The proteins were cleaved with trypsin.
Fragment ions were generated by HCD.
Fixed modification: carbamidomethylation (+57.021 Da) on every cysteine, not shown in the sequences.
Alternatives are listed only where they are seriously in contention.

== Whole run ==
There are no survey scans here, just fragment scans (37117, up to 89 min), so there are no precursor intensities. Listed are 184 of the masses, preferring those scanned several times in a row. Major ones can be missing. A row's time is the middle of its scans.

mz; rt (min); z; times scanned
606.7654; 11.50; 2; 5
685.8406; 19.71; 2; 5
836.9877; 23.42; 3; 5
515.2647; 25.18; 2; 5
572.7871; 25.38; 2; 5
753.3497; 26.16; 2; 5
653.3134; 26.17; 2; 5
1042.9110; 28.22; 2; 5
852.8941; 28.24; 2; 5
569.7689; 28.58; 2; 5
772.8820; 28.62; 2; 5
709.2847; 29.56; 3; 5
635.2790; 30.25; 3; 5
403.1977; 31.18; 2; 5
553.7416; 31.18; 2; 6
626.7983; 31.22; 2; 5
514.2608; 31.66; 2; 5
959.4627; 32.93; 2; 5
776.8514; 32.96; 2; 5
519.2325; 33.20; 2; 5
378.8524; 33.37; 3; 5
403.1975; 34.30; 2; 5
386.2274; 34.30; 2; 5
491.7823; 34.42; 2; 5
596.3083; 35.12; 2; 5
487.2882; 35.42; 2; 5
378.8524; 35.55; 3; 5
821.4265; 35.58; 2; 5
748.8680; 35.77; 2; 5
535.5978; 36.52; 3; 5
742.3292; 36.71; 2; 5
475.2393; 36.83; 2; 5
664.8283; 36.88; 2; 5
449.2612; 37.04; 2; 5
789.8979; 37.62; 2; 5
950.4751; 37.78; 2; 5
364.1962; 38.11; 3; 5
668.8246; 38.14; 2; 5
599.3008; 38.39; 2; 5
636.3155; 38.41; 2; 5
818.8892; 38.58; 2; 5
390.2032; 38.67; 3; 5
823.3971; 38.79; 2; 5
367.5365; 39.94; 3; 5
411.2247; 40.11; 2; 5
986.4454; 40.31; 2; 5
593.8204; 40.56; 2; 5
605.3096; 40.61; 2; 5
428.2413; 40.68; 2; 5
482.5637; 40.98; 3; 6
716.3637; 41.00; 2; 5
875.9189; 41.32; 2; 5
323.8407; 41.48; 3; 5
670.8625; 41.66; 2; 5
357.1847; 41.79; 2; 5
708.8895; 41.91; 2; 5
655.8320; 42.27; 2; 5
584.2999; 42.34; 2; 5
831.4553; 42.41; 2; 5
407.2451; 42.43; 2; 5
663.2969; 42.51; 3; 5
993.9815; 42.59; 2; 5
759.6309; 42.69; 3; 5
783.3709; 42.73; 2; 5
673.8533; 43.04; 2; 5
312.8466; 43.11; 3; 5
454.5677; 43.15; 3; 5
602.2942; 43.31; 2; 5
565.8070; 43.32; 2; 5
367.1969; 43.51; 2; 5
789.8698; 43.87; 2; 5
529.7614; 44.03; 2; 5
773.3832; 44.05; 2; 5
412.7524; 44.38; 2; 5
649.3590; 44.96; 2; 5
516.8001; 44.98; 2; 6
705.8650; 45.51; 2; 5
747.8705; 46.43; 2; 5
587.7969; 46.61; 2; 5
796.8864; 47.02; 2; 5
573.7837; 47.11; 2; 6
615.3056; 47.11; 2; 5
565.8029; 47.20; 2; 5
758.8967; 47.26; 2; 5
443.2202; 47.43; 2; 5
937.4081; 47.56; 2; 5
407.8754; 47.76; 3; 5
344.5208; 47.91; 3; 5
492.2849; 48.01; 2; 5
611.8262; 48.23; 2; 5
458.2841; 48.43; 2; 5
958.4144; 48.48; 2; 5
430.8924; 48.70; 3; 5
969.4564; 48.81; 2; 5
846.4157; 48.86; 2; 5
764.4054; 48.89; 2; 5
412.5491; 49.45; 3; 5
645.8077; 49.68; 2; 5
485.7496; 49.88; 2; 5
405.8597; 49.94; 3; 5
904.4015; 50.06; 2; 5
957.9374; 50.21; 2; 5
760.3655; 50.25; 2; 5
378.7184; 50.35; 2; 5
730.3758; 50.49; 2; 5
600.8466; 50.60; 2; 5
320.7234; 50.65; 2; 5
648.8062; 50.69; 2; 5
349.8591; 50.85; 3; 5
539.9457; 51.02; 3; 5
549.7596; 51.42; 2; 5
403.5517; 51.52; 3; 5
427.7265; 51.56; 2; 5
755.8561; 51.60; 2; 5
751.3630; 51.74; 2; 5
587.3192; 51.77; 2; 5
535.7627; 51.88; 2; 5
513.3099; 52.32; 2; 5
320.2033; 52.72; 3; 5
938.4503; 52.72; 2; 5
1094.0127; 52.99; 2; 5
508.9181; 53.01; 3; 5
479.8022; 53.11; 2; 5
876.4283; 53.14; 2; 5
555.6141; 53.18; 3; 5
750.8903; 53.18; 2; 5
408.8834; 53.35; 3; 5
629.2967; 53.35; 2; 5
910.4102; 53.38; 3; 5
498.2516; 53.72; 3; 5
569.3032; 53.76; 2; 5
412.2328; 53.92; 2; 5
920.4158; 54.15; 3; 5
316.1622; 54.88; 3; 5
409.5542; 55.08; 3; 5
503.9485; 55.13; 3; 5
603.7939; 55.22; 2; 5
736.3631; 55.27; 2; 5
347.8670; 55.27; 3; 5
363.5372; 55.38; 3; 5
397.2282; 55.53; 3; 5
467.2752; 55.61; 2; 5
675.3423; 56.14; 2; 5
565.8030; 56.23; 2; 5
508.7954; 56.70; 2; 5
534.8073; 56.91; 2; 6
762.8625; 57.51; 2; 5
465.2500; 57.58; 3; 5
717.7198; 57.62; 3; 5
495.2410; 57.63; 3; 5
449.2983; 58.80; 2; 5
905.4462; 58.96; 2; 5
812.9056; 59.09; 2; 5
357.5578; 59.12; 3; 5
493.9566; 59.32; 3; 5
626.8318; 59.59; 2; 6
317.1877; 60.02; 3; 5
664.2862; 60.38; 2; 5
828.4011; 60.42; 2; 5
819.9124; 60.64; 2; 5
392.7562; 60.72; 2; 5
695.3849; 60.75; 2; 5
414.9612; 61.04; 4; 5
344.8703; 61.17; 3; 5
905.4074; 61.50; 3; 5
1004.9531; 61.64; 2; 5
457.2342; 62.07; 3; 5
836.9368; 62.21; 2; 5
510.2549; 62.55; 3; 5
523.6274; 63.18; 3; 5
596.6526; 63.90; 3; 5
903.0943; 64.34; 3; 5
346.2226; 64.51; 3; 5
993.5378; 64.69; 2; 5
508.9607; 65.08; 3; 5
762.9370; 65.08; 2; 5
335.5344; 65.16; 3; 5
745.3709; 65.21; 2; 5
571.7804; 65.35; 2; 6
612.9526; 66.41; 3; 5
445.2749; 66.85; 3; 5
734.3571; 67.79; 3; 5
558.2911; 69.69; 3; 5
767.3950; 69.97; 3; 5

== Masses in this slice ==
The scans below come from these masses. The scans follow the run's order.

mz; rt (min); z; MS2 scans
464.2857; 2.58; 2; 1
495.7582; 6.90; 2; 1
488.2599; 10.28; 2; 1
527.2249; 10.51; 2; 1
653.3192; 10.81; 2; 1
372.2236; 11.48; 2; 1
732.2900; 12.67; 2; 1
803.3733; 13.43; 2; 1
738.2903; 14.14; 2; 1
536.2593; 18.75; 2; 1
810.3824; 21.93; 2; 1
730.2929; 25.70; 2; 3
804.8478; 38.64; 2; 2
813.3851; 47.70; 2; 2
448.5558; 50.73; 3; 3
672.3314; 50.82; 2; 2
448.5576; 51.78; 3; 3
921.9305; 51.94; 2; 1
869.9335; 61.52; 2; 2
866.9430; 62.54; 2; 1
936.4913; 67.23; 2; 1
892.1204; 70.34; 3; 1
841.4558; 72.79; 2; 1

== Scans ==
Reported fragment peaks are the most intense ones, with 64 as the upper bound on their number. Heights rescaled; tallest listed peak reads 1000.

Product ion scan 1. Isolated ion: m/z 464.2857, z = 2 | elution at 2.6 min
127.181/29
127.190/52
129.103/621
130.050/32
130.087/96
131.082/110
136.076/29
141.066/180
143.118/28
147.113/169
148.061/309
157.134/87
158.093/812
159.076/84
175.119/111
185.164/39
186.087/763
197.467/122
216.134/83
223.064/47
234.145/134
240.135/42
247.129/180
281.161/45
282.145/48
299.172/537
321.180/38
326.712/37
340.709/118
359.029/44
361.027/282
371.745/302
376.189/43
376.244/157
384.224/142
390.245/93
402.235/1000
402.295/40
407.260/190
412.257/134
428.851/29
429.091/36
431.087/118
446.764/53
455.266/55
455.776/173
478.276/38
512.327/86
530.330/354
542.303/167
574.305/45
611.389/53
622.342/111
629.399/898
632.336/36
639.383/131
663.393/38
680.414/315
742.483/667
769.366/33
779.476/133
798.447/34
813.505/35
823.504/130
Candidates:
1. NAIVKPASK: very high, 99%
Fragment annotation:
| m/z | ion |
|---|---|
| 129.103 | y1-18 |
| 130.087 | y1-17 |
| 131.082 | int(AS-28) |
| 141.066 | int(AS-18) |
| 147.113 | y1 |
| 158.093 | a2 |
| 159.076 | int(AS) |
| 186.087 | b2 |
| 216.134 | y2-18 |
| 234.145 | y2 |
| 281.161 | b3-18 |
| 282.145 | b3-17 |
| 299.172 | b3 |
| 371.745 | y7^2 |
| 384.224 | y4-18 |
| 402.235 | y4 |
| 407.260 | y8^2 |
| 455.776 | p-17^2 |
| 530.330 | y5 |
| 611.389 | y6-18 |
| 629.399 | y6 |
| 742.483 | y7 |

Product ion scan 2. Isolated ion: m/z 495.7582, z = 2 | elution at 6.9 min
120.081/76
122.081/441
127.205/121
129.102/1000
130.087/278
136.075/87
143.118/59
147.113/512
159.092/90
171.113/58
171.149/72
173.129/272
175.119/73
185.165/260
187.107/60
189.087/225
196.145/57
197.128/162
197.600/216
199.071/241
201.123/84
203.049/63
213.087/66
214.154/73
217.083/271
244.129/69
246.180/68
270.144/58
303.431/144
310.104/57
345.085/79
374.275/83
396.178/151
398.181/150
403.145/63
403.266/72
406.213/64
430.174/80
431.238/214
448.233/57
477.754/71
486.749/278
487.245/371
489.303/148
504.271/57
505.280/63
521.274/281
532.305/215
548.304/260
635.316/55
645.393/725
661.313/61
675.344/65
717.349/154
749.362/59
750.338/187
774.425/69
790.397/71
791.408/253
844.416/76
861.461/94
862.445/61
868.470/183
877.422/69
Candidates:
1. [+42.0106]-SSEGVDKVK: very high, 99%
Fragment annotation:
| m/z | ion |
|---|---|
| 129.102 | y1-18 |
| 130.087 | y1-17 |
| 147.113 | y1 |
| 189.087 | a2 |
| 199.071 | b2-18 |
| 217.083 | b2 |
| 246.180 | y2 |
| 374.275 | y3 |
| 403.145 | b4 |
| 431.238 | y8^2 |
| 486.749 | p-18^2 |
| 487.245 | p-17^2 |
| 489.303 | y4 |
| 645.393 | y6 |
| 774.425 | y7 |
| 844.416 | b8 |
| 861.461 | y8 |

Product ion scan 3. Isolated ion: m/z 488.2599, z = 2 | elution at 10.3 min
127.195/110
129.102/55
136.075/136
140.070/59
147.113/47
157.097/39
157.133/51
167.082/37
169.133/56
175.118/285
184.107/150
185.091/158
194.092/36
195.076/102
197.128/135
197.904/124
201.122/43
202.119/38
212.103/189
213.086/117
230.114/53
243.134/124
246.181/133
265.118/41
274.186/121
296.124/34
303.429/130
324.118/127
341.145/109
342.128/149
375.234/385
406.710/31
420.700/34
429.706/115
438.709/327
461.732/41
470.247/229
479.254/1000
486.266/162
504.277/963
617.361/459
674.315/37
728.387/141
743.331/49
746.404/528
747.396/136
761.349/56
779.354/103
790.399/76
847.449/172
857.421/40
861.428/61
Candidates:
1. QTEIETVR: very high, 99%
Fragment annotation:
| m/z | ion |
|---|---|
| 175.118 | y1 |
| 201.122 | int(TV) |
| 202.119 | a2 |
| 212.103 | b2-18 |
| 213.086 | b2-17 |
| 230.114 | b2 |
| 243.134 | int(EI) |
| 274.186 | y2 |
| 341.145 | b3-18 |
| 342.128 | b3-17 |
| 375.234 | y3 |
| 479.254 | p-18^2 |
| 486.266 | y4-18 |
| 504.277 | y4 |
| 617.361 | y5 |
| 728.387 | y6-18 |
| 746.404 | y6 |
| 847.449 | y7 |

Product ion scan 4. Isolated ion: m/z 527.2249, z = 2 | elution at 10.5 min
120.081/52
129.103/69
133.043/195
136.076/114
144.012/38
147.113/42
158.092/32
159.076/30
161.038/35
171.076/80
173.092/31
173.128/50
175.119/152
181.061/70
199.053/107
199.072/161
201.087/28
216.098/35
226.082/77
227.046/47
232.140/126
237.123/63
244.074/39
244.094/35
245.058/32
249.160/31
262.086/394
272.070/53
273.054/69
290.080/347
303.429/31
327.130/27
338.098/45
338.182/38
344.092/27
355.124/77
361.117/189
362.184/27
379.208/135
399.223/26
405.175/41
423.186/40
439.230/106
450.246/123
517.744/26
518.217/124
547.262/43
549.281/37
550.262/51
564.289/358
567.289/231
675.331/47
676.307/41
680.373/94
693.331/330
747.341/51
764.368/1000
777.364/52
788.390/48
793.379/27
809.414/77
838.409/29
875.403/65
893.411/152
Candidates:
1. CEAENAFGR: very high, 99%
Fragment annotation:
| m/z | ion |
|---|---|
| 120.081 | immonium F |
| 133.043 | a1 |
| 158.092 | y1-17 |
| 173.092 | int(EA-28) |
| 175.119 | y1 |
| 201.087 | int(EA) |
| 216.098 | int(EN-28) |
| 226.082 | int(EN-18) |
| 232.140 | y2 |
| 244.094 | int(EN) |
| 262.086 | a2 |
| 272.070 | b2-18 |
| 290.080 | b2 |
| 361.117 | b3 |
| 362.184 | y3-17 |
| 379.208 | y3 |
| 450.246 | y4 |
| 518.217 | p-18^2 |
| 547.262 | y5-17 |
| 564.289 | y5 |
| 676.307 | y6-17 |
| 693.331 | y6 |
| 747.341 | y7-17 |
| 764.368 | y7 |
| 875.403 | y8-18 |
| 893.411 | y8 |

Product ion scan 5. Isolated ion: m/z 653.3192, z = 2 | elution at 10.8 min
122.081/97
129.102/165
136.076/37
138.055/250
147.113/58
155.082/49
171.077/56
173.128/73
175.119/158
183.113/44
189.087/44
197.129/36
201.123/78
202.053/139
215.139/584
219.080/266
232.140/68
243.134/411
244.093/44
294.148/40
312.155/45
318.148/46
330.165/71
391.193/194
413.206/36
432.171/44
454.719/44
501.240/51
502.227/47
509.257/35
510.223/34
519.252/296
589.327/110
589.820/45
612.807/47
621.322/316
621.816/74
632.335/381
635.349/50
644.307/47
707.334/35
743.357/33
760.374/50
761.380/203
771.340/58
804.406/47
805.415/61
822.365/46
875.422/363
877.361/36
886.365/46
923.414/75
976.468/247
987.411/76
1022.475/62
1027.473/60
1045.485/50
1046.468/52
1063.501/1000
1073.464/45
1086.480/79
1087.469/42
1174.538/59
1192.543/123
Candidates:
1. LESTNEIQSER: very high, 99%
Fragment annotation:
| m/z | ion |
|---|---|
| 171.077 | int(ST-18) |
| 175.119 | y1 |
| 189.087 | int(ST) |
| 215.139 | a2 |
| 243.134 | b2 |
| 244.093 | int(NE) |
| 312.155 | b3-18 |
| 330.165 | b3 |
| 391.193 | y3 |
| 413.206 | b4-18 |
| 432.171 | int(ESTN) |
| 501.240 | y4-18 |
| 502.227 | y4-17 |
| 519.252 | y4 |
| 632.335 | y5 |
| 644.307 | p-18^2 |
| 761.380 | y6 |
| 875.422 | y7 |
| 976.468 | y8 |
| 1045.485 | y9-18 |
| 1046.468 | y9-17 |
| 1063.501 | y9 |
| 1174.538 | y10-18 |
| 1192.543 | y10 |
Probably mixed in: AM[+15.9949]VTDAENYM[+15.9949]K (2+), giving y1 147.113, b2 219.080, y2 294.148, b3 318.148, y7 886.365, y8 987.411, y9 1086.480

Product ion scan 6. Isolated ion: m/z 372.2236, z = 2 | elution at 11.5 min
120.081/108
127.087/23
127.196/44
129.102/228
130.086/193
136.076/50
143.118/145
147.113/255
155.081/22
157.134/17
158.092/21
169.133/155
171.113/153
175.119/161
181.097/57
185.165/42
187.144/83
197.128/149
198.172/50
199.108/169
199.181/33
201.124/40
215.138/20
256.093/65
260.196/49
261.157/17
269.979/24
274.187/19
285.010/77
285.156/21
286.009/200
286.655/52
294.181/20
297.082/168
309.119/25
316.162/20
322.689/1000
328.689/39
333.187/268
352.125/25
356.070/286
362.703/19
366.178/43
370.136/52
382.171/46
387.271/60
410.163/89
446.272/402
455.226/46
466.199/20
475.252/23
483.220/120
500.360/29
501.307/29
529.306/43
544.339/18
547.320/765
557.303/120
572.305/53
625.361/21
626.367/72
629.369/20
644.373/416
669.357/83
Candidates:
1. VPTIGTR: high, 90%
Fragment annotation:
| m/z | ion |
|---|---|
| 143.118 | int(IG-28) |
| 158.092 | y1-17 |
| 169.133 | a2 |
| 171.113 | int(IG) |
| 175.119 | y1 |
| 181.097 | int(PT-18) |
| 187.144 | int(TI-28) |
| 197.128 | b2 |
| 199.108 | int(PT) |
| 215.138 | int(TI) |
| 316.162 | y3-17 |
| 322.689 | y6^2 |
| 333.187 | y3 |
| 446.272 | y4 |
| 529.306 | y5-18 |
| 547.320 | y5 |
| 626.367 | y6-18 |
| 644.373 | y6 |

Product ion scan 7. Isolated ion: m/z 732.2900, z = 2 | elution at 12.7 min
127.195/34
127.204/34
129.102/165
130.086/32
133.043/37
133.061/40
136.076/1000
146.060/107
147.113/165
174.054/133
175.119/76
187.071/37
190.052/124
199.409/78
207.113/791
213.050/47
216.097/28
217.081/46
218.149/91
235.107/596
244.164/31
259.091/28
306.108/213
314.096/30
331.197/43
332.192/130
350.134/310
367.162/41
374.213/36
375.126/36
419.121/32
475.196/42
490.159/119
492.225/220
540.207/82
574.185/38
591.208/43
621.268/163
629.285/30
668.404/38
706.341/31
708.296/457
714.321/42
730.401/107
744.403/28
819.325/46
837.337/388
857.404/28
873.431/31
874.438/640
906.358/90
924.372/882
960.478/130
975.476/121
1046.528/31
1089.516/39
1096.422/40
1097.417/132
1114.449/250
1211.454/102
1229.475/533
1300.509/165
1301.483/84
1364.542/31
Candidates:
1. YADW[+3.9949]SESECNAK: high, 90%
Fragment annotation:
| m/z | ion |
|---|---|
| 129.102 | y1-18 |
| 130.086 | y1-17 |
| 133.043 | immonium C(cam) |
| 136.076 | immonium Y |
| 147.113 | y1 |
| 187.071 | int(AD) |
| 207.113 | a2 |
| 217.081 | int(SE) |
| 218.149 | y2 |
| 235.107 | b2 |
| 306.108 | int(DW[+3.9949]) |
| 332.192 | y3 |
| 350.134 | b3 |
| 475.196 | y4-17 |
| 492.225 | y4 |
| 540.207 | b4 |
| 621.268 | y5 |
| 708.296 | y6 |
| 819.325 | y7-18 |
| 837.337 | y7 |
| 906.358 | y8-18 |
| 924.372 | y8 |
| 1097.417 | y9-17 |
| 1114.449 | y9 |
| 1211.454 | y10-18 |
| 1229.475 | y10 |
| 1300.509 | y11 |

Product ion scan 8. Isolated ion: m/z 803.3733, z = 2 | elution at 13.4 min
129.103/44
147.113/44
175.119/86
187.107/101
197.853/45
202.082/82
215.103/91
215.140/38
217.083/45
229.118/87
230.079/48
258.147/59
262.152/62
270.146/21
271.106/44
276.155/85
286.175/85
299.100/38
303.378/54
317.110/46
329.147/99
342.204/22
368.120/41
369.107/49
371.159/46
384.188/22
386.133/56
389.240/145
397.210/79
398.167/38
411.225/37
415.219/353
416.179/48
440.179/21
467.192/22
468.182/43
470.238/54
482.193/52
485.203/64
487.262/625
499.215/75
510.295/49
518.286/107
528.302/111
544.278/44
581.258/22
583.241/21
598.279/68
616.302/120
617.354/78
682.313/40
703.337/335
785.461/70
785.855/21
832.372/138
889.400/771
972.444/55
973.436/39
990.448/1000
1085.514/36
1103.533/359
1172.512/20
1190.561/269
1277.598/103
Candidates:
1. VDNSSLTGESEPQSR: very high, 99%
Fragment annotation:
| m/z | ion |
|---|---|
| 175.119 | y1 |
| 187.107 | a2 |
| 202.082 | int(NS) |
| 215.103 | b2 |
| 215.140 | int(LT) |
| 217.083 | int(ES) |
| 230.079 | int(DN) |
| 262.152 | y2 |
| 299.100 | int(DNS-18) |
| 317.110 | int(DNS) |
| 329.147 | b3 |
| 398.167 | b4-18 |
| 416.179 | b4 |
| 470.238 | y4-17 |
| 485.203 | b5-18 |
| 487.262 | y4 |
| 598.279 | b6-18 |
| 616.302 | b6 |
| 703.337 | y6 |
| 832.372 | y7 |
| 889.400 | y8 |
| 973.436 | y9-17 |
| 990.448 | b10 |
| 1085.514 | y10-18 |
| 1103.533 | y10 |
| 1190.561 | y11 |
| 1277.598 | y12 |

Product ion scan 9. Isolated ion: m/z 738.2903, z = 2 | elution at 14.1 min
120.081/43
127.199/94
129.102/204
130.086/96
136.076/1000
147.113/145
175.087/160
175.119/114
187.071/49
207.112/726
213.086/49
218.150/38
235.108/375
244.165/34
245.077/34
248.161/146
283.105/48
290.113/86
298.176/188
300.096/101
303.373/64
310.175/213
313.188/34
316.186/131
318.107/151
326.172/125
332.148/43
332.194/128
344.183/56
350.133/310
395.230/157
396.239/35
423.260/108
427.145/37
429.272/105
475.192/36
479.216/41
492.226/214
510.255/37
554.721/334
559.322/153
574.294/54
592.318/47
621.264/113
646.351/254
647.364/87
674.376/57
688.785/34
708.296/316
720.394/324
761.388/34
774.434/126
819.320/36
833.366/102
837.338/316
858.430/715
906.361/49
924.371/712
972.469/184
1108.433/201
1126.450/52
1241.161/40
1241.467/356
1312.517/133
Against scan 7, the neutral mass is about 12.00 Da heavier. Shared peaks include that scan's y1, y2, y3, y4, y5, y6, y7 and y8. Moved by the same mass: that scan's y9 to 1126.450, y10 to 1241.467, y11 to 1312.517.
Candidates:
1. YADW[+15.9949]SESECNAK: high, 90%
Fragment annotation:
| m/z | ion |
|---|---|
| 129.102 | y1-18 |
| 130.086 | y1-17 |
| 136.076 | immonium Y |
| 147.113 | y1 |
| 187.071 | int(AD) |
| 207.112 | a2 |
| 218.150 | y2 |
| 235.108 | b2 |
| 290.113 | int(W[+15.9949]S) |
| 318.107 | int(DW[+15.9949]) |
| 332.194 | y3 |
| 350.133 | b3 |
| 475.192 | y4-17 |
| 492.226 | y4 |
| 554.721 | y9-18^2 |
| 621.264 | y5 |
| 708.296 | y6 |
| 819.320 | y7-18 |
| 837.338 | y7 |
| 906.361 | y8-18 |
| 924.371 | y8 |
| 1108.433 | y9-18 |
| 1126.450 | y9 |
| 1241.467 | y10 |
| 1312.517 | y11 |

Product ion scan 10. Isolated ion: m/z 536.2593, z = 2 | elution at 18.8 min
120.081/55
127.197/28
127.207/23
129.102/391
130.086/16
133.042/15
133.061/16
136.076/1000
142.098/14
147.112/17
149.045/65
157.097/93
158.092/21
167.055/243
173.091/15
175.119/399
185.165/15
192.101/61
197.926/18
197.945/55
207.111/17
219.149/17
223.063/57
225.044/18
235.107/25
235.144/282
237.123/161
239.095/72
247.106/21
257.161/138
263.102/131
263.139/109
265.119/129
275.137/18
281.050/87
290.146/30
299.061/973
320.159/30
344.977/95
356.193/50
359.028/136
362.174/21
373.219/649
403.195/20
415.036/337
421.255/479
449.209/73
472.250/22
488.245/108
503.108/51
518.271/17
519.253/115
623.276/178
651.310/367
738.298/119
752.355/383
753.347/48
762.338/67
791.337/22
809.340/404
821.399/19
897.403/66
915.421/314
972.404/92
Candidates:
1. GVYTYDPTR: very high, 99%
Fragment annotation:
| m/z | ion |
|---|---|
| 129.102 | a2 |
| 136.076 | immonium Y |
| 157.097 | b2 |
| 158.092 | y1-17 |
| 175.119 | y1 |
| 235.144 | int(VY-28) |
| 237.123 | int(YT-28) |
| 247.106 | int(YT-18) |
| 263.139 | int(VY) |
| 265.119 | int(YT) |
| 320.159 | b3 |
| 356.193 | y3-17 |
| 373.219 | y3 |
| 403.195 | b4-18 |
| 449.209 | y7-18^2 |
| 488.245 | y4 |
| 651.310 | y5 |
| 752.355 | y6 |
| 897.403 | b8 |
| 915.421 | y7 |

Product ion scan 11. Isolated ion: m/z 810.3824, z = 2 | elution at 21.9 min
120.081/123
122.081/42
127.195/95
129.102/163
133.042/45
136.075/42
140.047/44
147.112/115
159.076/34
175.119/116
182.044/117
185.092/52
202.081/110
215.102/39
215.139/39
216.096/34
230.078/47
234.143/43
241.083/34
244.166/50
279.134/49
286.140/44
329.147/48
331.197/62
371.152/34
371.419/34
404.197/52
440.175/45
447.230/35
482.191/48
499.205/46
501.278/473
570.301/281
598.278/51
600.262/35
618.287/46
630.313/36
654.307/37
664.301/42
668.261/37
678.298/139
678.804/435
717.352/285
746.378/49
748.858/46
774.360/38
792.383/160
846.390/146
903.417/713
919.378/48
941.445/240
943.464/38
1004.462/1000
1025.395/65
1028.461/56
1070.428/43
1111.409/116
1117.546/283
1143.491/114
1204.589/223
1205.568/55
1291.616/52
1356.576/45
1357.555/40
Candidates:
1. VDNSSLTGESEPQSR[+14.0157]: very low, 25%
2. VDNSSLTGESE[+14.0157]PQSR: very low, 25%
Fragment annotation, assuming the first:
| m/z | ion |
|---|---|
| 159.076 | int(TG) |
| 202.081 | int(NS) |
| 215.102 | b2 |
| 215.139 | int(LT) |
| 216.096 | int(QS) |
| 230.078 | int(DN) |
| 329.147 | b3 |
| 501.278 | y4 |
| 598.278 | b6-18 |
| 630.313 | y5 |
| 717.352 | b7 |
| 774.360 | b8 |
| 846.390 | y7 |
| 903.417 | b9 |
| 1004.462 | y9 |
| 1117.546 | y10 |
| 1204.589 | y11 |
| 1291.616 | y12 |

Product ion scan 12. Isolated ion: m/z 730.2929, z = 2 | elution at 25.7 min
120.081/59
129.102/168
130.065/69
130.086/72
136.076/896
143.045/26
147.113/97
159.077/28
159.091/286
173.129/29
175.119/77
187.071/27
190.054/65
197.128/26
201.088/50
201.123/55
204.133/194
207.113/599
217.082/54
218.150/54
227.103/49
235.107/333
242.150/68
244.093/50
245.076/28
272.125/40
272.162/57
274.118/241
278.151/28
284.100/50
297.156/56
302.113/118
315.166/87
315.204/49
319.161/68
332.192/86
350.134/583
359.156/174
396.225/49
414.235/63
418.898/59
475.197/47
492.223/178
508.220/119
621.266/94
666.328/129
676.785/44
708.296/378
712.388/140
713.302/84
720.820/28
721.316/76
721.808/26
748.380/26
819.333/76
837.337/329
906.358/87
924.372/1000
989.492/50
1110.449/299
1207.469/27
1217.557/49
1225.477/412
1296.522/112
Relative to scan 7, this peptide measures about 3.99 Da lighter. Recurring here: scan 7's y1, y2, y3, y4, y5, y6, y7 and y8. Moved by the same mass: that scan's y9 to 1110.449, y10 to 1225.477, y11 to 1296.522.
Candidates:
1. YADWSESECNAK: very high, 99%
Fragment annotation:
| m/z | ion |
|---|---|
| 129.102 | y1-18 |
| 130.086 | y1-17 |
| 136.076 | immonium Y |
| 147.113 | y1 |
| 159.077 | int(AD-28) |
| 159.091 | immonium W |
| 187.071 | int(AD) |
| 201.123 | y2-17 |
| 207.113 | a2 |
| 217.082 | int(SE) |
| 218.150 | y2 |
| 235.107 | b2 |
| 274.118 | int(WS) |
| 302.113 | int(DW) |
| 315.166 | y3-17 |
| 332.192 | y3 |
| 350.134 | b3 |
| 475.197 | y4-17 |
| 492.223 | y4 |
| 621.266 | y5 |
| 708.296 | y6 |
| 819.333 | y7-18 |
| 837.337 | y7 |
| 906.358 | y8-18 |
| 924.372 | y8 |
| 1110.449 | y9 |
| 1207.469 | y10-18 |
| 1225.477 | y10 |
| 1296.522 | y11 |

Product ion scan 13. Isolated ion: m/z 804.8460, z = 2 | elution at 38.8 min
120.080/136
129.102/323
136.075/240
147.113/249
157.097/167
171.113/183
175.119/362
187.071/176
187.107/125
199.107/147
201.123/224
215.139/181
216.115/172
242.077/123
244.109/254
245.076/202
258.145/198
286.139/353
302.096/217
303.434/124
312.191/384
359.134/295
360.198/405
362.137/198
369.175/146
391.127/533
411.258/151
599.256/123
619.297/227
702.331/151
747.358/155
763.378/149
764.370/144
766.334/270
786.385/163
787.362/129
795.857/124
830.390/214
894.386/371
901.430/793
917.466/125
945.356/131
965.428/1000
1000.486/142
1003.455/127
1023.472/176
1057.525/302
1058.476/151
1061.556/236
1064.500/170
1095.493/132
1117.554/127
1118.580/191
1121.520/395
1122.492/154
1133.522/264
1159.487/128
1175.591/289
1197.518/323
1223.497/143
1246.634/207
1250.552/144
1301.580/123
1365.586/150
Candidates:
1. GWDEGVAQM[+15.9949]CVGQR: very high, 99%
Fragment annotation:
| m/z | ion |
|---|---|
| 175.119 | y1 |
| 216.115 | a2 |
| 244.109 | b2 |
| 286.139 | int(EGV) |
| 302.096 | int(DEG) |
| 359.134 | b3 |
| 360.198 | y3 |
| 619.297 | y5 |
| 702.331 | y6-64 |
| 766.334 | y6 |
| 830.390 | y7-64 |
| 894.386 | y7 |
| 901.430 | y8-64 |
| 965.428 | y8 |
| 1057.525 | y10-64 |
| 1064.500 | y9 |
| 1121.520 | y10 |
| 1250.552 | y11 |
| 1301.580 | y12-64 |
| 1365.586 | y12 |

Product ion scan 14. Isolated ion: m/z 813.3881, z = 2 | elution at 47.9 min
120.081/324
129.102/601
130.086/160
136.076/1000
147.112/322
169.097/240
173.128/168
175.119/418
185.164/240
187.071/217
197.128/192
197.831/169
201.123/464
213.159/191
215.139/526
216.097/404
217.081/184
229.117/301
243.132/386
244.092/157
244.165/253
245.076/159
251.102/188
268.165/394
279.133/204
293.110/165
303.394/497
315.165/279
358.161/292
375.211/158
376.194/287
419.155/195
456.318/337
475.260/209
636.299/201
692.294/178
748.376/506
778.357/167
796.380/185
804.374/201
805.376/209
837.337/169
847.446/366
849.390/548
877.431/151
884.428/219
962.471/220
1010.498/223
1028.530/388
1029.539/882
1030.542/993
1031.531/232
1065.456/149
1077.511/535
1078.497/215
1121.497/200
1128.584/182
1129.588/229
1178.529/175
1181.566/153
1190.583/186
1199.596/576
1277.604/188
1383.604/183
Candidates:
1. LEDSGNYVCIVSNR: very high, 99%
Fragment annotation:
| m/z | ion |
|---|---|
| 136.076 | immonium Y |
| 175.119 | y1 |
| 215.139 | a2 |
| 243.132 | b2 |
| 358.161 | b3 |
| 376.194 | y3 |
| 475.260 | y4 |
| 748.376 | y6 |
| 804.374 | p-18^2 |
| 847.446 | y7 |
| 1010.498 | y8 |
| 1181.566 | y10 |

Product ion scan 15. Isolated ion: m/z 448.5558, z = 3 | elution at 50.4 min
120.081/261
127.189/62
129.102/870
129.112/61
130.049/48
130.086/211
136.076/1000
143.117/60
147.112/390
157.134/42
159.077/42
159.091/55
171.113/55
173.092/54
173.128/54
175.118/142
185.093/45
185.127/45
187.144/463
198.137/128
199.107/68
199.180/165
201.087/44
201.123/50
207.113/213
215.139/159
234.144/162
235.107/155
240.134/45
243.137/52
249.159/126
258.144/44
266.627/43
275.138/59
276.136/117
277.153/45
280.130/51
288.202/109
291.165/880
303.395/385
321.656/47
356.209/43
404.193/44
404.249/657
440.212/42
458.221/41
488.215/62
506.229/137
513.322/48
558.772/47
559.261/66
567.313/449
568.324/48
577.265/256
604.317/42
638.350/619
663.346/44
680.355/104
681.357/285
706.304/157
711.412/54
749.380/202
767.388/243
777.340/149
Candidates:
1. M[+15.9949]KETAEAYLGSK: very high, 99%
Fragment annotation:
| m/z | ion |
|---|---|
| 129.102 | y1-18 |
| 130.086 | y1-17 |
| 136.076 | immonium Y |
| 143.117 | int(LG-28) |
| 147.112 | y1 |
| 171.113 | int(LG) |
| 173.092 | int(TA) |
| 201.087 | int(AE) |
| 207.113 | int(AY-28) |
| 234.144 | y2 |
| 235.107 | int(AY) |
| 240.134 | int(KE-18) |
| 249.159 | int(YL-28) |
| 258.144 | int(KE) |
| 276.136 | b2 |
| 277.153 | int(YL) |
| 280.130 | b5-18^2 |
| 291.165 | y3 |
| 404.249 | y4 |
| 488.215 | b4-18 |
| 506.229 | b4 |
| 567.313 | y5 |
| 577.265 | b5 |
| 638.350 | y6 |
| 706.304 | b6 |
| 749.380 | y7-18 |
| 767.388 | y7 |
| 777.340 | b7 |

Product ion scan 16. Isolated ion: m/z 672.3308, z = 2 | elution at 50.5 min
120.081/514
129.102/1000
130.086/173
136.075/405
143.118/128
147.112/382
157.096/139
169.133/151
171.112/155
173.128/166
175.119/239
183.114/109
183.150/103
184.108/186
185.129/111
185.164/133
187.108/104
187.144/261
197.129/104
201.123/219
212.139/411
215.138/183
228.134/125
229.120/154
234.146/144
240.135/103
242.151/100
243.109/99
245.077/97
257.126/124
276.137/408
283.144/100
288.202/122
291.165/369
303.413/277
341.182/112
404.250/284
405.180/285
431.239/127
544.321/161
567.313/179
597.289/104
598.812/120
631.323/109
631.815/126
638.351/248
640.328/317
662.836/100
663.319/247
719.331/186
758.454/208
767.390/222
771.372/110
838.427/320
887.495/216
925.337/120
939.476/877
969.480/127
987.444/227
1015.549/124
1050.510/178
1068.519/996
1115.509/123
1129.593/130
Same neutral mass as scan 15, at another charge and at about the same time. The peaks in common include scan 15's b2, y1, y2, y3, y4, y5, y6 and y7.
Candidates:
1. M[+15.9949]KETAEAYLGSK: very high, 99%
Fragment annotation:
| m/z | ion |
|---|---|
| 129.102 | y1-18 |
| 130.086 | y1-17 |
| 136.075 | immonium Y |
| 143.118 | int(LG-28) |
| 147.112 | y1 |
| 171.112 | int(LG) |
| 212.139 | b2-64 |
| 234.146 | y2 |
| 276.137 | b2 |
| 291.165 | y3 |
| 341.182 | b3-64 |
| 404.250 | y4 |
| 405.180 | b3 |
| 567.313 | y5 |
| 598.812 | y11^2 |
| 638.351 | y6 |
| 640.328 | p-64^2 |
| 663.319 | p-18^2 |
| 767.390 | y7 |
| 838.427 | y8 |
| 939.476 | y9 |
| 1050.510 | y10-18 |
| 1068.519 | y10 |

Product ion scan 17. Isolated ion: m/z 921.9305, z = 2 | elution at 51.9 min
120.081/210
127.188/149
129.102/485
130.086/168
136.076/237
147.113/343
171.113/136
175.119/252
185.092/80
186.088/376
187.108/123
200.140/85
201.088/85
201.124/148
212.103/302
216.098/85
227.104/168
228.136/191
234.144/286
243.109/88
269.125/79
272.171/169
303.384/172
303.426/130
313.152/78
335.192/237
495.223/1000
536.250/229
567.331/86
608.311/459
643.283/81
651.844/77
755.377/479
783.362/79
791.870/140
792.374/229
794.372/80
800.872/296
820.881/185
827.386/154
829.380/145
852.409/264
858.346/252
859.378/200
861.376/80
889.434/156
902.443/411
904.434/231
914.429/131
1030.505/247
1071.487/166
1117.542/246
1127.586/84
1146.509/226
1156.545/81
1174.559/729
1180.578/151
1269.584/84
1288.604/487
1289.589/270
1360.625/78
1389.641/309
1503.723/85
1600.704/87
Candidates:
1. NAGPNTNGSQFFICTSK: very high, 99%
Fragment annotation:
| m/z | ion |
|---|---|
| 120.081 | immonium F |
| 129.102 | y1-18 |
| 130.086 | y1-17 |
| 147.113 | y1 |
| 186.088 | b2 |
| 212.103 | int(PN) |
| 216.098 | int(NT) |
| 234.144 | y2 |
| 243.109 | b3 |
| 269.125 | int(GPN) |
| 313.152 | int(PNT) |
| 335.192 | y3 |
| 495.223 | y4 |
| 608.311 | y5 |
| 755.377 | y6 |
| 791.870 | y14-18^2 |
| 792.374 | y14-17^2 |
| 800.872 | y14^2 |
| 820.881 | y15-17^2 |
| 829.380 | y15^2 |
| 902.443 | y7 |
| 1030.505 | y8 |
| 1117.542 | y9 |
| 1156.545 | y10-18 |
| 1174.559 | y10 |
| 1288.604 | y11 |
| 1389.641 | y12 |

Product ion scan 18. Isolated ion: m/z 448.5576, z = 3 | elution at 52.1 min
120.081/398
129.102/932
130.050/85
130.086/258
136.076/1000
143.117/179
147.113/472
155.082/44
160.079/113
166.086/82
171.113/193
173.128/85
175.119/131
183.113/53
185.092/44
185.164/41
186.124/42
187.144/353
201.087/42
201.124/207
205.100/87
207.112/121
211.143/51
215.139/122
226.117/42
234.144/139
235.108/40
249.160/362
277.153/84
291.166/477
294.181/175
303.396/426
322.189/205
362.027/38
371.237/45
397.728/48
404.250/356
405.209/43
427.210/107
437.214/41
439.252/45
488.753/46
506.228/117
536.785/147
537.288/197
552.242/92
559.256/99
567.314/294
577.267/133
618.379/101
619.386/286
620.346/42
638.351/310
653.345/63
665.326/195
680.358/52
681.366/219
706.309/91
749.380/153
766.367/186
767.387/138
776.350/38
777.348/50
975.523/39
Same neutral mass as scan 16, at another charge, but 2 min later. Shared peaks include scan 16's y1, y2, y3, y4, y5, y6 and y7.
Candidates:
1. M[+15.9949]KETAEAYLGSK: very high, 99%
Fragment annotation:
| m/z | ion |
|---|---|
| 129.102 | y1-18 |
| 130.086 | y1-17 |
| 136.076 | immonium Y |
| 147.113 | y1 |
| 234.144 | y2 |
| 291.166 | y3 |
| 404.250 | y4 |
| 506.228 | b4 |
| 559.256 | b5-18 |
| 567.314 | y5 |
| 577.267 | b5 |
| 620.346 | y6-18 |
| 638.351 | y6 |
| 706.309 | b6 |
| 749.380 | y7-18 |
| 767.387 | y7 |
| 777.348 | b7 |

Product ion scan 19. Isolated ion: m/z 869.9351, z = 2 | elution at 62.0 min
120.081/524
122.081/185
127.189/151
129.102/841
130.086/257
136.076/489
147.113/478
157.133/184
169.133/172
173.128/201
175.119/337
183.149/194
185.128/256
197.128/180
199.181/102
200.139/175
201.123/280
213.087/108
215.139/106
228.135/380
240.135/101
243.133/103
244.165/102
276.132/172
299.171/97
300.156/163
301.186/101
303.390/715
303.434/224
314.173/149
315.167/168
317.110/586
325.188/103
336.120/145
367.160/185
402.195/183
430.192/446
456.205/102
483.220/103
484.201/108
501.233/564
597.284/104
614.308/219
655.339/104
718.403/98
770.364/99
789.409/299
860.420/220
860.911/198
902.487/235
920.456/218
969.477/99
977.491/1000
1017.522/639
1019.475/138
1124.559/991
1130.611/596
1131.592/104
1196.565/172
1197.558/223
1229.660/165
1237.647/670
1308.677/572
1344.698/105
Candidates:
1. SSGYDVLDLSQNELAK: high, 90%
Fragment annotation:
| m/z | ion |
|---|---|
| 129.102 | y1-18 |
| 130.086 | y1-17 |
| 136.076 | immonium Y |
| 147.113 | y1 |
| 200.139 | y2-18 |
| 201.123 | y2-17 |
| 314.173 | int(ELA) |
| 336.120 | int(GYD) |
| 789.409 | y7 |
| 860.911 | p-18^2 |
| 902.487 | y8 |
| 1017.522 | y9 |
| 1019.475 | b10-18 |
| 1130.611 | y10 |
| 1229.660 | y11 |
| 1344.698 | y12 |
Probably mixed in: DSNLALFGSDTEKNVK (2+), giving b3 317.110, b4 430.192, b5 501.233, y9 977.491, y10 1124.559, y11 1237.647, y12 1308.677

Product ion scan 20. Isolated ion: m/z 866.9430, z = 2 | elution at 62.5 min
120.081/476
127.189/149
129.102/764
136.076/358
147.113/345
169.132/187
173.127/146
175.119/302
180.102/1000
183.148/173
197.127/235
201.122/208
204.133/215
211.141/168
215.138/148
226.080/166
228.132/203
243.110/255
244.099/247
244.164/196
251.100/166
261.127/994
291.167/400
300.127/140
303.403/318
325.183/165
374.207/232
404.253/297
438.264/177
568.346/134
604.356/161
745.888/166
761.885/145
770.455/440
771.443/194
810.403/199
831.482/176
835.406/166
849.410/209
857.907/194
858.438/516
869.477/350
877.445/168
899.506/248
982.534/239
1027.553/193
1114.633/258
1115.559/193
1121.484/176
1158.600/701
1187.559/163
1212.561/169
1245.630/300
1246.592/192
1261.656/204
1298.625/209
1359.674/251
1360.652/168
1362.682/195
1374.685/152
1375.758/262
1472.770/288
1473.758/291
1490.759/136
Candidates:
1. IM[+15.9949]LNSPDDVQSIISGK: very high, 99%
Fragment annotation:
| m/z | ion |
|---|---|
| 129.102 | y1-18 |
| 147.113 | y1 |
| 197.127 | b2-64 |
| 204.133 | y2 |
| 261.127 | b2 |
| 291.167 | y3 |
| 374.207 | b3 |
| 404.253 | y4 |
| 604.356 | y6 |
| 810.403 | y15^2 |
| 831.482 | y8 |
| 858.438 | p-17^2 |
| 1158.600 | y11 |
| 1245.630 | y12 |
| 1359.674 | y13 |
| 1472.770 | y14 |

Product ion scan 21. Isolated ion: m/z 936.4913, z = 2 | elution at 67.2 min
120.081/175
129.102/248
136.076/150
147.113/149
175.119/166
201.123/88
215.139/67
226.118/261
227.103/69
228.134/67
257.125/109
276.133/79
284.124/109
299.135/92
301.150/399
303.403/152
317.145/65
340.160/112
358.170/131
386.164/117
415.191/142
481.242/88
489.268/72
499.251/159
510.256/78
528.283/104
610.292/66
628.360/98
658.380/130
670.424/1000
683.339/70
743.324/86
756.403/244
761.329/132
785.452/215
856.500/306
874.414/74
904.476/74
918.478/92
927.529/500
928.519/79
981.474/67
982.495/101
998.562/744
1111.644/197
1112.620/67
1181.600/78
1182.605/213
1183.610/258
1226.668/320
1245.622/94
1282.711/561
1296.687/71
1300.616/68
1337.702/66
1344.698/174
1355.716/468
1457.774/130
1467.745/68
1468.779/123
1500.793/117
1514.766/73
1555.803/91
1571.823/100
Candidates:
1. TGGTSIEDIAAADPTAIIR: very high, 99%
Fragment annotation:
| m/z | ion |
|---|---|
| 175.119 | y1 |
| 201.123 | int(SI) |
| 284.124 | int(ADP) |
| 299.135 | b4-18 |
| 317.145 | b4 |
| 386.164 | b5-18 |
| 499.251 | b6-18 |
| 670.424 | y6 |
| 743.324 | b8-18 |
| 761.329 | b8 |
| 785.452 | y7 |
| 874.414 | b9 |
| 927.529 | y9 |
| 998.562 | y10 |
| 1111.644 | y11 |
| 1226.668 | y12 |
| 1337.702 | y13-18 |
| 1355.716 | y13 |

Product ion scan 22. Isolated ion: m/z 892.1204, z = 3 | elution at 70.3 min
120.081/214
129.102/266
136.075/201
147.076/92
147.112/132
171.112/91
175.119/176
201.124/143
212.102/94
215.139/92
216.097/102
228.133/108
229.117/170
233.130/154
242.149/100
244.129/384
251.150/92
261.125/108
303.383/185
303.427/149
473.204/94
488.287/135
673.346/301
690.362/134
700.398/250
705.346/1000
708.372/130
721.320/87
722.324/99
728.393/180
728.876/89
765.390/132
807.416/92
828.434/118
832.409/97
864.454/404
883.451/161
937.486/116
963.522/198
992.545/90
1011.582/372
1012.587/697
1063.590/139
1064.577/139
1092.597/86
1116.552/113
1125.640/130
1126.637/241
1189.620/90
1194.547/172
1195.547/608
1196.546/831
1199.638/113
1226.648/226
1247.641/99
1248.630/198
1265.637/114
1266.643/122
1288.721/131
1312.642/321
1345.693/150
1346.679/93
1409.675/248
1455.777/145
Candidates:
1. LHENTIGVVTNSPPYDFQM[+15.9949]LNLR: high, 90%
Fragment annotation:
| m/z | ion |
|---|---|
| 120.081 | immonium F |
| 136.075 | immonium Y |
| 175.119 | y1 |
| 251.150 | b2 |
| 473.204 | int(PPYD) |
| 673.346 | b13-17^2 |
| 690.362 | b6-18 |
| 705.346 | y11^2 |
| 708.372 | b6 |
| 765.390 | b7 |
| 864.454 | b8 |
| 937.486 | y7 |
| 963.522 | b9 |
| 1064.577 | b10 |
| 1247.641 | b12-18 |
| 1248.630 | b12-17 |
| 1265.637 | b12 |
| 1266.643 | b12 isotope |
| 1312.642 | y10 |
| 1345.693 | b13-17 |
| 1409.675 | y11 |

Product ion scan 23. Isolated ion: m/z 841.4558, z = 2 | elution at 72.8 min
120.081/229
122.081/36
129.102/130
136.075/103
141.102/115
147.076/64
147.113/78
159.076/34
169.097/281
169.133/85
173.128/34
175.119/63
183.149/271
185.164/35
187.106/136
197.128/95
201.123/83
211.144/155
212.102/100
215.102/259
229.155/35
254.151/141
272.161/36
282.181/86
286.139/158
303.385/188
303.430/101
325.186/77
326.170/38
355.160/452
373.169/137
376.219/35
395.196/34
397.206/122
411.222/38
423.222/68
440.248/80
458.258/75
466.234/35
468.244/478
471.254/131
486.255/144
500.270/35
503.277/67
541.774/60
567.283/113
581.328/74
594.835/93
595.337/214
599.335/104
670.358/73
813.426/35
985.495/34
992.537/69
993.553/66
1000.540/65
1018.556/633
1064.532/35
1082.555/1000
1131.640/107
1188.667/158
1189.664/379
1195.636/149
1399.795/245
Candidates:
1. DVASLLPATFVTATM[+15.9949]K isolated at M+1: very high, 99%
Fragment annotation:
| m/z | ion |
|---|---|
| 120.081 | immonium F |
| 129.102 | y1-18 |
| 141.102 | int(PA-28) |
| 147.113 | y1 |
| 159.076 | int(AS) |
| 169.097 | int(PA) |
| 173.128 | int(SL-28) |
| 183.149 | int(LP-28) |
| 187.106 | a2 |
| 201.123 | int(SL) |
| 211.144 | int(LP) |
| 215.102 | b2 |
| 254.151 | int(ASL-18) |
| 272.161 | int(ASL) |
| 282.181 | int(LPA) |
| 286.139 | b3 |
| 355.160 | b4-18 |
| 373.169 | b4 |
| 395.196 | y3 |
| 458.258 | a5 |
| 466.234 | y4 |
| 468.244 | b5-18 |
| 486.255 | b5 |
| 541.774 | y10^2 |
| 567.283 | y5 |
| 581.328 | b6-18 |
| 599.335 | b6 |
| 813.426 | y7 |
| 985.495 | y9 |
| 1018.556 | y10-64 |
| 1064.532 | y10-18 |
| 1082.555 | y10 |
| 1131.640 | y11-64 |
| 1195.636 | y11 |

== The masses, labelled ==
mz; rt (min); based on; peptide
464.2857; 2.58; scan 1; NAIVKPASK
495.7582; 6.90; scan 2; [+42.0106]-SSEGVDKVK
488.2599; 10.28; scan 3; QTEIETVR
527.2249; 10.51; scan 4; CEAENAFGR
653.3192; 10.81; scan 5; LESTNEIQSER
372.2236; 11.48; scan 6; VPTIGTR
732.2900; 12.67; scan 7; YADW[+3.9949]SESECNAK
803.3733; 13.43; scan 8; VDNSSLTGESEPQSR
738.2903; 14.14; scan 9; YADW[+15.9949]SESECNAK
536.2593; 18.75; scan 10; GVYTYDPTR
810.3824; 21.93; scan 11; VDNSSLTGESEPQSR[+14.0157] (only a guess)
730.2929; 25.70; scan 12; YADWSESECNAK
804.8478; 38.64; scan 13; GWDEGVAQM[+15.9949]CVGQR
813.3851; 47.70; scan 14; LEDSGNYVCIVSNR
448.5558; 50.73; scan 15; M[+15.9949]KETAEAYLGSK
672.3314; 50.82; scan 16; M[+15.9949]KETAEAYLGSK
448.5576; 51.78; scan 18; M[+15.9949]KETAEAYLGSK
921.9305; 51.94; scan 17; NAGPNTNGSQFFICTSK
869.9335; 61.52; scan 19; SSGYDVLDLSQNELAK
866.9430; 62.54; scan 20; IM[+15.9949]LNSPDDVQSIISGK
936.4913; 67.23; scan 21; TGGTSIEDIAAADPTAIIR
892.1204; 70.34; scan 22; LHENTIGVVTNSPPYDFQM[+15.9949]LNLR
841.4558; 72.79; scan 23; DVASLLPATFVTATM[+15.9949]K isolated at M+1